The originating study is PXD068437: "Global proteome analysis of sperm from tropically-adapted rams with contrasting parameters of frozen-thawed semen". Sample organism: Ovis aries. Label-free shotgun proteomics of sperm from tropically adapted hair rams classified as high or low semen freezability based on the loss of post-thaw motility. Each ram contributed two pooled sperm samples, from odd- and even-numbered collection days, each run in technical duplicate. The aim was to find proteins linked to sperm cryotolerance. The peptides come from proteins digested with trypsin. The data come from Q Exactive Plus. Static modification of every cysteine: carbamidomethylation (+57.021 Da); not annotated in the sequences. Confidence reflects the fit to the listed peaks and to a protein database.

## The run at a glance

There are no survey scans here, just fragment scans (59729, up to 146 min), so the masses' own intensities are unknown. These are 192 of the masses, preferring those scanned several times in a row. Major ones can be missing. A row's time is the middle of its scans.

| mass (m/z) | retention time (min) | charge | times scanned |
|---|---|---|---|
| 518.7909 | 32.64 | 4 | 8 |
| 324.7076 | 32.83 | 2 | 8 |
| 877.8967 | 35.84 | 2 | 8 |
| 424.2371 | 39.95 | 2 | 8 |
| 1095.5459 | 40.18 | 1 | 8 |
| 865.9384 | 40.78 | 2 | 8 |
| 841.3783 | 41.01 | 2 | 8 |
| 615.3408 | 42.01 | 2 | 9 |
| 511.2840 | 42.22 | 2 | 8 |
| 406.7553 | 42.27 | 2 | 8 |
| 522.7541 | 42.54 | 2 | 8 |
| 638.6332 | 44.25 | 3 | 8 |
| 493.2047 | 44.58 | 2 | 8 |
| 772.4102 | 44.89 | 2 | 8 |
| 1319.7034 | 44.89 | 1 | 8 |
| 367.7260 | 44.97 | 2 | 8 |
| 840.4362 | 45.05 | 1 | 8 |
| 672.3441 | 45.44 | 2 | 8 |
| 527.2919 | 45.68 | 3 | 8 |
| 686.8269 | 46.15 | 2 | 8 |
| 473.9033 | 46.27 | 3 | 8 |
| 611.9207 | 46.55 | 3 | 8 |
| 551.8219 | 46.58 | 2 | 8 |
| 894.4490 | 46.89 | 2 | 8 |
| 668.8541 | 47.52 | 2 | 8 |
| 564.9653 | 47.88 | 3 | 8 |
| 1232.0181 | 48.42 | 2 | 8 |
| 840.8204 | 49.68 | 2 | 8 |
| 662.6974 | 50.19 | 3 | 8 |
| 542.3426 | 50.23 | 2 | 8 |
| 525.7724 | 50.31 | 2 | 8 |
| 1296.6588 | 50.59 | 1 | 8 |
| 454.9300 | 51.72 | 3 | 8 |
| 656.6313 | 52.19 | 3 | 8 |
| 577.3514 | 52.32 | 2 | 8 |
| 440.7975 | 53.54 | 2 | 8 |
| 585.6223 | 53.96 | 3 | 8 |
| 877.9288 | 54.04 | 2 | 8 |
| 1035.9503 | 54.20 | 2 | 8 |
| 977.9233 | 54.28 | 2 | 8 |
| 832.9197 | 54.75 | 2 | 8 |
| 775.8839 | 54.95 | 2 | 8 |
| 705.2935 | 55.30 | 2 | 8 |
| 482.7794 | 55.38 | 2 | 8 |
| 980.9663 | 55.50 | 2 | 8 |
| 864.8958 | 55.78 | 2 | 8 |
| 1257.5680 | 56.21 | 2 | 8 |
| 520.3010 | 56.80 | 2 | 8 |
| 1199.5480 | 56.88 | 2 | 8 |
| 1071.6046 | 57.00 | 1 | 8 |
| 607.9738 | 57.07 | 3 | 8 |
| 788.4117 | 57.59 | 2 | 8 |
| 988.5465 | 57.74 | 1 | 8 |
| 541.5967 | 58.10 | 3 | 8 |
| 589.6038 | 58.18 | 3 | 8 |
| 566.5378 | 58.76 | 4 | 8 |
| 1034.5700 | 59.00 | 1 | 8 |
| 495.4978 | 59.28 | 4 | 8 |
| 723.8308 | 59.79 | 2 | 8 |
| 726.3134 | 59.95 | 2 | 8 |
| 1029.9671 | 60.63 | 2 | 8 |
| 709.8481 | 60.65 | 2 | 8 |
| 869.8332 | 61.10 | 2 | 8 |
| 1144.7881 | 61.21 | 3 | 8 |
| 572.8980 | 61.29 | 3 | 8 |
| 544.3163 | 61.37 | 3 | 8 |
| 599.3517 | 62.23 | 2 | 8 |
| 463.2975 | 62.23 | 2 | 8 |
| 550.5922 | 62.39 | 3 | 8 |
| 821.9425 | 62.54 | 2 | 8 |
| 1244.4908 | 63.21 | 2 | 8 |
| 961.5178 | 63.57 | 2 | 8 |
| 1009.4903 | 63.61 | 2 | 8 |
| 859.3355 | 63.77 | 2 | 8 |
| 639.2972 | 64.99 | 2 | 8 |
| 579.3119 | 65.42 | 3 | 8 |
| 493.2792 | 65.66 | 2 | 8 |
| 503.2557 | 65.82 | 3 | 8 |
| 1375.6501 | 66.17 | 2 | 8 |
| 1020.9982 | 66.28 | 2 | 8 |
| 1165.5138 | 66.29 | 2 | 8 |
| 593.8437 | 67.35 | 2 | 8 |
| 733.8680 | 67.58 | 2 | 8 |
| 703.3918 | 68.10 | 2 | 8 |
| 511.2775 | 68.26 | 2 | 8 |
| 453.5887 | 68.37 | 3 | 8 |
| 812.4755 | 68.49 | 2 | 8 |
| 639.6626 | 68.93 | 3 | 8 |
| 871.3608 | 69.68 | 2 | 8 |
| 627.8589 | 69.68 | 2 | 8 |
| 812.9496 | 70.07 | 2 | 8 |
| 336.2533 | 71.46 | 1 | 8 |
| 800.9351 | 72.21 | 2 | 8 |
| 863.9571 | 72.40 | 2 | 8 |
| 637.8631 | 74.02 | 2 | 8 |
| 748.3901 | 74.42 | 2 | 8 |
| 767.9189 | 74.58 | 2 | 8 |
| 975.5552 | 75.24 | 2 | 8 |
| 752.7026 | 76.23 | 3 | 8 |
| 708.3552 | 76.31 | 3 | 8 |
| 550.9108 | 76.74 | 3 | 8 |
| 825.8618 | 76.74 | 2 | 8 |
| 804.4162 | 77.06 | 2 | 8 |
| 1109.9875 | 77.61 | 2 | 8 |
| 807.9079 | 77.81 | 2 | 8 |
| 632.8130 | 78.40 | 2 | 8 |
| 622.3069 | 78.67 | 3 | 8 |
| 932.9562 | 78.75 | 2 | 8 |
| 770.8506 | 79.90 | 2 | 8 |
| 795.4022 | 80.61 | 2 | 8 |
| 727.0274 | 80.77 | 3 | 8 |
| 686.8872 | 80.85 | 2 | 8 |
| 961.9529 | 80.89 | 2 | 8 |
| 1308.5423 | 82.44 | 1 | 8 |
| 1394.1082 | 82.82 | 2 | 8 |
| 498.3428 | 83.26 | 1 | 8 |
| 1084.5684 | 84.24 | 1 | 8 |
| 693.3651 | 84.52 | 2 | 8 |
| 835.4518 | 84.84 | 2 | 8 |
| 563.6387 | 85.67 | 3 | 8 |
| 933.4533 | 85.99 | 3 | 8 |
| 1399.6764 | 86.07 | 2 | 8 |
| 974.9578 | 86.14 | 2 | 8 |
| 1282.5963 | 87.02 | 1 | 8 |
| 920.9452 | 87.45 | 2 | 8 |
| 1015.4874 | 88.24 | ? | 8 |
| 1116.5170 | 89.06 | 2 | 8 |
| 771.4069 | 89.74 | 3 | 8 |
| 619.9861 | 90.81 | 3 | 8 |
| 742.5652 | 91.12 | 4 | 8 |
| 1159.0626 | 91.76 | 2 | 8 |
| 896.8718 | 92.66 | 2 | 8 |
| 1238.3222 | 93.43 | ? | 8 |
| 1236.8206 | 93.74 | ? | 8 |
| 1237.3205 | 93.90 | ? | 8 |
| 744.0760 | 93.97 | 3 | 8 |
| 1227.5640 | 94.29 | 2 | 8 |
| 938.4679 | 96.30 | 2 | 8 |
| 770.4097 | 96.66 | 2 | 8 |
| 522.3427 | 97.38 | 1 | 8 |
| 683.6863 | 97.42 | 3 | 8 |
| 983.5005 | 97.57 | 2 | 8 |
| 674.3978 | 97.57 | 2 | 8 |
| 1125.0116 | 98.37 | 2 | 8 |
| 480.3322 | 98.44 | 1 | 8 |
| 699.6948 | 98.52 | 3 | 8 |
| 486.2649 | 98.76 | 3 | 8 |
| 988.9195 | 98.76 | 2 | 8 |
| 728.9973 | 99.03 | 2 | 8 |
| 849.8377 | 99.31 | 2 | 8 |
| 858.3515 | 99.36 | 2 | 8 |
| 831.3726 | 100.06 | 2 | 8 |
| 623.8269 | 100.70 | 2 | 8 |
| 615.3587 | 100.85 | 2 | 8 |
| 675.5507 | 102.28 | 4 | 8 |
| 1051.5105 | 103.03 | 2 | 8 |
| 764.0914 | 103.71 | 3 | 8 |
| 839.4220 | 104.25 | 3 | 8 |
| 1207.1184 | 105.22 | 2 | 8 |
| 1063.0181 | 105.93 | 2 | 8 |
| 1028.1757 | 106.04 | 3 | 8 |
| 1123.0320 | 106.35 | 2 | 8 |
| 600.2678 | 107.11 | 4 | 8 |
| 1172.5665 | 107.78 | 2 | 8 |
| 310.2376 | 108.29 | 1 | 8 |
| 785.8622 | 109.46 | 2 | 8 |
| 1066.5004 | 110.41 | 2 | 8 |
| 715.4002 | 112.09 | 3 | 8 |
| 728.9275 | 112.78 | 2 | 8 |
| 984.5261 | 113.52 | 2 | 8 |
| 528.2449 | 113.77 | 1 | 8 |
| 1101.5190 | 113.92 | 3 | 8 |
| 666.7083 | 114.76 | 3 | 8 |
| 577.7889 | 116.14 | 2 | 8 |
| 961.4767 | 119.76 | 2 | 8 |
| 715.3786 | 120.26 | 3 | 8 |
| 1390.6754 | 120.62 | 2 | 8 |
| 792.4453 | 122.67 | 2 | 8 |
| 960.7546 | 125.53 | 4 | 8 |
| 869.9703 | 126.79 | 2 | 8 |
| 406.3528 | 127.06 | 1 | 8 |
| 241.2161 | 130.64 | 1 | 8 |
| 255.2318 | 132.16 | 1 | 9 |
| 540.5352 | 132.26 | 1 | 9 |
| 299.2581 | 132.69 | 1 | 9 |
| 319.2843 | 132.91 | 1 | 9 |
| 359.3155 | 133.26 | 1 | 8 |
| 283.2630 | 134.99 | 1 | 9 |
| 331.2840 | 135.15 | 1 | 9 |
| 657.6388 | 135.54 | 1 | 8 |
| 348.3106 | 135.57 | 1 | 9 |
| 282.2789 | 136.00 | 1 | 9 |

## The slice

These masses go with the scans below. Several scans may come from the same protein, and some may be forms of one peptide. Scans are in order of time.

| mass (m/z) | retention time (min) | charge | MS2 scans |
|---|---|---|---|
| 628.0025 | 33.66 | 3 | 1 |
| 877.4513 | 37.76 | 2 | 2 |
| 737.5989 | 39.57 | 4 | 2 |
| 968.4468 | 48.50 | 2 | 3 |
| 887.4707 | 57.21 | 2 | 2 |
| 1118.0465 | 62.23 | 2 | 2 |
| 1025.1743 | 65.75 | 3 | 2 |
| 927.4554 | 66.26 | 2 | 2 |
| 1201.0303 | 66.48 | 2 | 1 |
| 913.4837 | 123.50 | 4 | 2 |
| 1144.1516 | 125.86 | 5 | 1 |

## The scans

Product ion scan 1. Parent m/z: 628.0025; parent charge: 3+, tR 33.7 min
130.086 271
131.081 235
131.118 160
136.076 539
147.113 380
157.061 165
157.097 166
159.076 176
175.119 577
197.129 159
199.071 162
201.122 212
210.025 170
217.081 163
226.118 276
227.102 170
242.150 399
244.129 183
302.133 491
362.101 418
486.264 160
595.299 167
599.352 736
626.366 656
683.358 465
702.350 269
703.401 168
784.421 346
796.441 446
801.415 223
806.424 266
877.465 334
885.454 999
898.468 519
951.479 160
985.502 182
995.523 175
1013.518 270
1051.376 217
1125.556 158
Proposed peptides:
#1 KVGELQELSPSDPQVQK (90%)
Matched peaks: y1 = 147.11 | y5 = 599.35 | y7 = 801.42 | y8 = 898.47 | y9 = 985.50 | y16++ = 877.47 | b7 = 784.42 | y1-NH3 = 130.09

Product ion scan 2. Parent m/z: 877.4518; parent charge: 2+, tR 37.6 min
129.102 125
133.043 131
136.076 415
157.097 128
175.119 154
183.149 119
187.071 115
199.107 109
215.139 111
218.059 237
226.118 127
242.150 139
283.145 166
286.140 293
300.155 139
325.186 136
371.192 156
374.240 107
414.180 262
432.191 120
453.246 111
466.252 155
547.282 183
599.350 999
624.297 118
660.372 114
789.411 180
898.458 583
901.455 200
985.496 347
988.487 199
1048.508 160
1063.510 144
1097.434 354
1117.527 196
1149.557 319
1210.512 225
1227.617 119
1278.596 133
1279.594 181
Compared with scan 1, the neutral mass is about 128.10 Da lighter. Recurring here: that scan's y5, y8 and y9.
Proposed peptides:
#1 VGELQELSPSDPQVQK (90%)
Matched peaks: y3 = 374.24 | y5 = 599.35 | y8 = 898.46 | y9 = 985.50 | y11 = 1227.62 | b2 = 157.10 | b3 = 286.14 | a2 = 129.10 | GEL internal = 300.16 | PQV internal = 325.19 | ELQ internal = 371.19 | PQVQ internal = 453.25 | PSDPQV internal = 624.30

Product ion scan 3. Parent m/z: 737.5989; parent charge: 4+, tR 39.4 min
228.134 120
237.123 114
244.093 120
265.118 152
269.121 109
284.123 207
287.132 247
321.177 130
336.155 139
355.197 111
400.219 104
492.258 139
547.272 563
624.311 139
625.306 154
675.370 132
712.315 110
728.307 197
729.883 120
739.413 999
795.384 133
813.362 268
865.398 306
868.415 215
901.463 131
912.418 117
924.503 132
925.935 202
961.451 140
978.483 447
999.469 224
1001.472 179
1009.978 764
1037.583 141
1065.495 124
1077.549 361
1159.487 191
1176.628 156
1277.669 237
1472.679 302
Proposed peptides:
#1 TANIDQGTQPADFLCEREPEKPESSK (90%)
Matched peaks: y3 = 321.18 | y5 = 547.27 | y6 = 675.37 | y8 = 901.46 | y14++ = 868.42 | y15++ = 925.94 | y16++ = 961.45 | y17++ = 1009.98 | b3 = 287.13 | b4 = 400.22 | y17-NH3++ = 1001.47 | y18-NH3++ = 1065.50 | b3-H2O = 269.12 | NI internal = 228.13 | DQ internal = 244.09 | PAD internal = 284.12 | PEK internal = 355.20

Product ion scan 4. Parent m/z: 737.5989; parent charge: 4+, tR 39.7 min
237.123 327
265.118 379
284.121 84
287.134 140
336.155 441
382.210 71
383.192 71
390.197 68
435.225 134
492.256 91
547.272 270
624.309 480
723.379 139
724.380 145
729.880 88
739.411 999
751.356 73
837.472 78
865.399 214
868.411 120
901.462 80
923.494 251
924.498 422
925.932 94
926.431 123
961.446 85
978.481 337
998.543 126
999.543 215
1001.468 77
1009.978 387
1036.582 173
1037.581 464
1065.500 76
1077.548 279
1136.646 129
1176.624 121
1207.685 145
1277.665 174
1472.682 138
The same precursor as scan 3 and at about the same time. Recurring here: that scan's b3, y5, y8, y14++, y15++, y16++ and y17++.
Proposed peptides:
#1 TANIDQGTQPADFLCEREPEKPESSK (90%)
Matched peaks: y5 = 547.27 | y8 = 901.46 | y14++ = 868.41 | y15++ = 925.93 | y16++ = 961.45 | y17++ = 1009.98 | b3 = 287.13 | b14 = 1472.68 | y17-NH3++ = 1001.47 | y18-NH3++ = 1065.50 | b4-H2O = 382.21 | b4-NH3 = 383.19 | y15++ isotope = 926.43

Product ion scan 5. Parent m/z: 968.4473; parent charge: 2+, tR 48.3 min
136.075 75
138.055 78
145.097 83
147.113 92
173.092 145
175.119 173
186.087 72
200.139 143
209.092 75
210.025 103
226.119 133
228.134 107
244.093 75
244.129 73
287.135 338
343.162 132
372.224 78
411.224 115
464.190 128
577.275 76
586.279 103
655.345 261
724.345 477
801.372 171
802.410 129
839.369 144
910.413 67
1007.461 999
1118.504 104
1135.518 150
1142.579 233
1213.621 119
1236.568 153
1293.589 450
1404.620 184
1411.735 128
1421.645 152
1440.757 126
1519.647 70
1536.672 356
Proposed peptides:
#1 TANIDQGTQPADFLCER (99%)
Matched peaks: y1 = 175.12 | y3 = 464.19 | y4 = 577.28 | y5 = 724.35 | y6 = 839.37 | y7 = 910.41 | y8 = 1007.46 | y9 = 1135.52 | y10 = 1236.57 | y11 = 1293.59 | y12 = 1421.65 | y13 = 1536.67 | b2 = 173.09 | b3 = 287.14 | b8 = 801.37 | y12-NH3 = 1404.62 | y13-NH3 = 1519.65 | a2 = 145.10 | AN internal = 186.09 | NI-CO internal = 200.14 | QP internal = 226.12 | NI internal = 228.13 | DQ internal = 244.09 | NID internal = 343.16

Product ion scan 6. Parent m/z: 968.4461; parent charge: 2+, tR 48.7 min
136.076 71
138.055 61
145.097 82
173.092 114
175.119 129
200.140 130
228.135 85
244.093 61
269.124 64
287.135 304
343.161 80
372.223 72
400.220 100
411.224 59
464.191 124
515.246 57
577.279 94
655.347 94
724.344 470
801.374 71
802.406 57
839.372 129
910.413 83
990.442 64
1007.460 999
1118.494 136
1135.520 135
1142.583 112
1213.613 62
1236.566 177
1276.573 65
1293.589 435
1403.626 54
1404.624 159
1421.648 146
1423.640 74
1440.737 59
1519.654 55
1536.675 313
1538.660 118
The same precursor as scan 5 and at about the same time. The peaks in common include that scan's y6, y7, y8, y9, y10, y11, y12 and y13.
Proposed peptides:
#1 TANIDQGTQPADFLCER (99%)
Matched peaks: y1 = 175.12 | y3 = 464.19 | y4 = 577.28 | y5 = 724.34 | y6 = 839.37 | y7 = 910.41 | y8 = 1007.46 | y9 = 1135.52 | y10 = 1236.57 | y11 = 1293.59 | y12 = 1421.65 | y13 = 1536.68 | b2 = 173.09 | b3 = 287.14 | b4 = 400.22 | b5 = 515.25 | b8 = 801.37 | y8-NH3 = 990.44 | y9-NH3 = 1118.49 | y11-NH3 = 1276.57 | y12-H2O = 1403.63 | y12-NH3 = 1404.62 | y13-NH3 = 1519.65 | b3-H2O = 269.12 | a2 = 145.10 | a4 = 372.22 | NI-CO internal = 200.14 | NI internal = 228.14 | DQ internal = 244.09 | NID internal = 343.16

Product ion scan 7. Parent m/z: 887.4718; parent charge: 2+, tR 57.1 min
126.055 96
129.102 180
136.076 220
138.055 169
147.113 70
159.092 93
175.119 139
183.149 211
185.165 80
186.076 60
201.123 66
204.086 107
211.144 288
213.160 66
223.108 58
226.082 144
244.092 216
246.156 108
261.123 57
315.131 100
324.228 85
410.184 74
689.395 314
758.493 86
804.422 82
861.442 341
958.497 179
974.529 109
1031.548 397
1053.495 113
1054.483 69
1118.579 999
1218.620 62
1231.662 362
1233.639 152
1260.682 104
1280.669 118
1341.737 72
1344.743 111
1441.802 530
Proposed peptides:
#1 SSSAPLISGLGDSSQVLR (99%)
Matched peaks: y1 = 175.12 | y6 = 689.40 | y7 = 804.42 | y8 = 861.44 | y9 = 974.53 | y10 = 1031.55 | y11 = 1118.58 | y12 = 1231.66 | y13 = 1344.74 | y14 = 1441.80 | b3-H2O = 244.09 | b4-H2O = 315.13 | PL-CO internal = 183.15 | VL-CO internal = 185.17 | IS internal = 201.12 | PL internal = 211.14 | VL internal = 213.16 | PLI internal = 324.23

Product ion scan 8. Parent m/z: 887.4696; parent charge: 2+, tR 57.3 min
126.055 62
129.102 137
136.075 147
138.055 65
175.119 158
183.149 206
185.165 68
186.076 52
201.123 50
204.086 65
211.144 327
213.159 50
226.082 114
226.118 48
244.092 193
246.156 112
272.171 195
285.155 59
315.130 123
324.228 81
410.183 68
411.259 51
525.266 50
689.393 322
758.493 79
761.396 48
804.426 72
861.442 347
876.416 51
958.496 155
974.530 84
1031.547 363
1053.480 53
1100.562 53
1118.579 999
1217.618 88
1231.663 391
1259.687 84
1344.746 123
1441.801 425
The same precursor as scan 7 and at about the same time. Recurring here: scan 7's y7, y8, y9, y10, y11, y12, y13 and y14.
Proposed peptides:
#1 SSSAPLISGLGDSSQVLR (99%)
Matched peaks: y1 = 175.12 | y6 = 689.39 | y7 = 804.43 | y8 = 861.44 | y9 = 974.53 | y10 = 1031.55 | y11 = 1118.58 | y12 = 1231.66 | y13 = 1344.75 | y14 = 1441.80 | y11-H2O = 1100.56 | b3-H2O = 244.09 | b4-H2O = 315.13 | b6-H2O = 525.27 | PL-CO internal = 183.15 | VL-CO internal = 185.17 | IS internal = 201.12 | PL internal = 211.14 | VL internal = 213.16 | PLI internal = 324.23 | PLIS internal = 411.26

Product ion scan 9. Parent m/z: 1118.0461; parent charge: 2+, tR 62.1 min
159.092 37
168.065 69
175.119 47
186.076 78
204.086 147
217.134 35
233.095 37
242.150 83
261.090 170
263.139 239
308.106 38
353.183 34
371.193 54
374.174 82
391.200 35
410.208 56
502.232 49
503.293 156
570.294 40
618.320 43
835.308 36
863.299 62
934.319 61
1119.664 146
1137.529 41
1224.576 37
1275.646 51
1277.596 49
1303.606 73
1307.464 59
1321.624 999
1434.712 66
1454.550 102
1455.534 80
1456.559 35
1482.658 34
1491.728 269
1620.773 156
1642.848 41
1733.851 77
Proposed peptides:
#1 MELQLEGLPSSTTTEDNTLR (99%)
Matched peaks: y1 = 175.12 | y4 = 503.29 | y5 = 618.32 | y10 = 1137.53 | y11 = 1224.58 | y12 = 1321.62 | y13 = 1434.71 | y14 = 1491.73 | y15 = 1620.77 | y16 = 1733.85 | b2 = 261.09 | b3 = 374.17 | b4 = 502.23 | y12-H2O = 1303.61 | a2 = 233.10 | LQ internal = 242.15 | ELQ-H2O internal = 353.18 | ELQ internal = 371.19

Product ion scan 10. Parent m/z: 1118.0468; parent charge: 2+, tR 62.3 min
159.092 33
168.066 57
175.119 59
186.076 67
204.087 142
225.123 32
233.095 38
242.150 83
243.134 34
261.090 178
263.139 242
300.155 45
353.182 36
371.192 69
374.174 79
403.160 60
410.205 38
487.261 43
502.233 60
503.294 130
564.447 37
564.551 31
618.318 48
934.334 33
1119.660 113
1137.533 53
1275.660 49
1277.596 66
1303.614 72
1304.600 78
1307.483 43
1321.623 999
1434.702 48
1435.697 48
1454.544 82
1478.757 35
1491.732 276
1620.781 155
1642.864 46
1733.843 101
Same precursor as scan 9 and at about the same time. The peaks in common include scan 9's y4, y5, y10, y12, y13, y14, y15 and y16.
Proposed peptides:
#1 MELQLEGLPSSTTTEDNTLR (99%)
Matched peaks: y1 = 175.12 | y4 = 503.29 | y5 = 618.32 | y10 = 1137.53 | y12 = 1321.62 | y13 = 1434.70 | y14 = 1491.73 | y15 = 1620.78 | y16 = 1733.84 | b2 = 261.09 | b3 = 374.17 | b4 = 502.23 | y12-H2O = 1303.61 | y12-NH3 = 1304.60 | a2 = 233.10 | EL-H2O internal = 225.12 | LQ internal = 242.15 | EL internal = 243.13 | LEG internal = 300.16 | ELQ-H2O internal = 353.18 | ELQ internal = 371.19 | y13 isotope = 1435.70

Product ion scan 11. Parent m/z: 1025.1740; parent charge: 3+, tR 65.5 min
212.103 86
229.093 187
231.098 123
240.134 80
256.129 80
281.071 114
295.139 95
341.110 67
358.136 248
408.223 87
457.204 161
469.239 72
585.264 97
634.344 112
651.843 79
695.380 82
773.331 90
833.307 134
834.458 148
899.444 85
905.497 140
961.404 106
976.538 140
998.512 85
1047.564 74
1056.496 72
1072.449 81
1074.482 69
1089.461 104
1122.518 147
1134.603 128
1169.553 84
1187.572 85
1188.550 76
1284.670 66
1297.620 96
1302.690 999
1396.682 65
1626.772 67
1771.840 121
Proposed peptides:
#1 NNEVQKPSSANCTDLIPASAAASLTEVTGK (90%)
Matched peaks: y6 = 634.34 | y8 = 834.46 | y9 = 905.50 | y10 = 976.54 | y11 = 1047.56 | y12 = 1134.60 | y14 = 1302.69 | y14++ = 651.84 | b2 = 229.09 | b3 = 358.14 | b4 = 457.20 | b5 = 585.26 | b11 = 1169.55 | b14++ = 773.33 | b16 = 1771.84 | y14-H2O = 1284.67 | b3-NH3 = 341.11 | TE internal = 231.10 | PAS internal = 256.13 | PASAAA internal = 469.24

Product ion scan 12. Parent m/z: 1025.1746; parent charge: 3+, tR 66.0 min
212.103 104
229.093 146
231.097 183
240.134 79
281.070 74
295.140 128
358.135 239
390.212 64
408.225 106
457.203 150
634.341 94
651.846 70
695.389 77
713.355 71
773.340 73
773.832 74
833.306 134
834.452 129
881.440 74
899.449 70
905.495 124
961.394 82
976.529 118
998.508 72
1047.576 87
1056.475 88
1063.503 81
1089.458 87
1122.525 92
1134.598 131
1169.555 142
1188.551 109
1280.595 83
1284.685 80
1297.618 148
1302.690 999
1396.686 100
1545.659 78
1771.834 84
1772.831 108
The same precursor as scan 11 and at about the same time. The peaks in common include scan 11's y6, y8, y9, y10, y11, y12, y14 and y14++.
Proposed peptides:
#1 NNEVQKPSSANCTDLIPASAAASLTEVTGK (90%)
Matched peaks: y6 = 634.34 | y8 = 834.45 | y9 = 905.50 | y10 = 976.53 | y11 = 1047.58 | y12 = 1134.60 | y14 = 1302.69 | y14++ = 651.85 | b2 = 229.09 | b3 = 358.14 | b4 = 457.20 | b6 = 713.36 | b11 = 1169.56 | b14 = 1545.66 | b14++ = 773.34 | b16 = 1771.83 | y14-H2O = 1284.69 | TE internal = 231.10 | b16 isotope = 1772.83

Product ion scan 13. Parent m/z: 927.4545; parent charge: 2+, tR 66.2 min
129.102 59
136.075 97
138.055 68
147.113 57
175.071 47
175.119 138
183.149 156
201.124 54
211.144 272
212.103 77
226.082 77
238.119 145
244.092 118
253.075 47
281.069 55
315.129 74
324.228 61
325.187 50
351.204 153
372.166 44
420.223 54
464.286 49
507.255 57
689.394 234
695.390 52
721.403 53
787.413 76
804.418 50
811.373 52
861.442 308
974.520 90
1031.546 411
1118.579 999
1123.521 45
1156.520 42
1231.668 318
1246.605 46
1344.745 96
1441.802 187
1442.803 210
Proposed peptides: unidentified

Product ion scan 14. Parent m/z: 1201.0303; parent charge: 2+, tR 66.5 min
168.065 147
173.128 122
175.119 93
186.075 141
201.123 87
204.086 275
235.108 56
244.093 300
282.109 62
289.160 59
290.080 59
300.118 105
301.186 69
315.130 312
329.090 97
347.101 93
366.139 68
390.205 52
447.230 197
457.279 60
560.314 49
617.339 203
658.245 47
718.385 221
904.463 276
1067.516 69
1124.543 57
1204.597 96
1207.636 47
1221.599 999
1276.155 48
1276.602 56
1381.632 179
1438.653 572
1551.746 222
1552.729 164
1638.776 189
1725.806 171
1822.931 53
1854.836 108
Proposed peptides:
#1 SLEGCESSLGCPGYWTGLGTNR (99%)
Matched peaks: y1 = 175.12 | y2 = 289.16 | y3 = 390.21 | y4 = 447.23 | y5 = 560.31 | y6 = 617.34 | y7 = 718.39 | y8 = 904.46 | y9 = 1067.52 | y10 = 1124.54 | y11 = 1221.60 | y12 = 1381.63 | y13 = 1438.65 | y14 = 1551.75 | y15 = 1638.78 | y16 = 1725.81 | y17 = 1854.84 | b2 = 201.12 | b6-H2O = 658.25 | a2 = 173.13 | CE internal = 290.08 | EGC-H2O internal = 329.09 | EGC internal = 347.10

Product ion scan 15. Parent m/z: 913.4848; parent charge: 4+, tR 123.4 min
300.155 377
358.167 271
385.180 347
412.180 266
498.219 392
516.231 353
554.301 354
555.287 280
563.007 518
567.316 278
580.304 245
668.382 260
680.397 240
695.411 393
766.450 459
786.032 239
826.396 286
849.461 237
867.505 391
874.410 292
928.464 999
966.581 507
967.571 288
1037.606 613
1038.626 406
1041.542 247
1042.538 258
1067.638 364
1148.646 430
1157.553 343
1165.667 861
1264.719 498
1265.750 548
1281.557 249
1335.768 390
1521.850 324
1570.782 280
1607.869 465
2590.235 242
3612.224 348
Proposed peptides:
#1 SLEDALSQTACITQQAIVAQNAAVQAVTAHANILK at M+2 (90%)
Matched peaks: y6 = 695.41 | y7 = 766.45 | y8 = 867.51 | y9 = 966.58 | y10 = 1037.61 | y11 = 1165.67 | y12 = 1264.72 | y13 = 1335.77 | y13++ = 668.38 | b5 = 516.23 | y11-NH3 = 1148.65 | b5-H2O = 498.22 | b8-H2O = 826.40 | DAL internal = 300.16 | AQNA internal = 385.18

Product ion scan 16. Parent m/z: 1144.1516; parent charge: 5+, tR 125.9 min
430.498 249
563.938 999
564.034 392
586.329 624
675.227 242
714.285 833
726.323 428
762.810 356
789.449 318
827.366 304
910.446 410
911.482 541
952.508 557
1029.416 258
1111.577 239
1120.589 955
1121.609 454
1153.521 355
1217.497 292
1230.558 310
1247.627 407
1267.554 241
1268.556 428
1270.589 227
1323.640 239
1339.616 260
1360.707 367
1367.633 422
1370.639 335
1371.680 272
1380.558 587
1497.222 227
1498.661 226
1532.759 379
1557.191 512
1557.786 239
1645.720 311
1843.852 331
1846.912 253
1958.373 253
Proposed peptides: unassigned

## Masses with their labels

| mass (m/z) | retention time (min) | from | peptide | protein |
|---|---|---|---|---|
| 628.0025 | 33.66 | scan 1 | KVGELQELSPSDPQVQK | CST6 |
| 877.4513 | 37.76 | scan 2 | VGELQELSPSDPQVQK | CST6 |
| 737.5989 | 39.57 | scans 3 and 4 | TANIDQGTQPADFLCEREPEKPESSK | PABIR3 |
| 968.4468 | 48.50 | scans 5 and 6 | TANIDQGTQPADFLCER | PABIR3 |
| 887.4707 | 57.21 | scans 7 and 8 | SSSAPLISGLGDSSQVLR | PABIR3 |
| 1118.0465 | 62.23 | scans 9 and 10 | MELQLEGLPSSTTTEDNTLR | PABIR3 |
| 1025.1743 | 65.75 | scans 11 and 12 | NNEVQKPSSANCTDLIPASAAASLTEVTGK | PABIR3 |
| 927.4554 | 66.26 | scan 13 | no label | - |
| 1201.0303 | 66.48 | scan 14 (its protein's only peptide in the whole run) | SLEGCESSLGCPGYWTGLGTNR | Uncharacterized protein (A0A6P3EEM9) (rests on one peptide) |
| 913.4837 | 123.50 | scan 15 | SLEDALSQTACITQQAIVAQNAAVQAVTAHANILK at M+2 | MICOS complex subunit MIC60 (A0A836D7A8) |
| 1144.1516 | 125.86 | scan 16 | no label | - |

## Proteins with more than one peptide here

- Scans 1 and 2: 2 peptides of Uncharacterized protein (CST6, A0AC11CDN1). These scans cover residues 36-52 of its 248 residues.
- Scans 3, 4, 5, 6, 7, 8, 9, 10, 11 and 12: 5 peptides of Uncharacterized protein (PABIR3, A0AC11E6K8). These scans cover residues 7-32, 44-63, 65-82 and 122-151 of its 160 residues.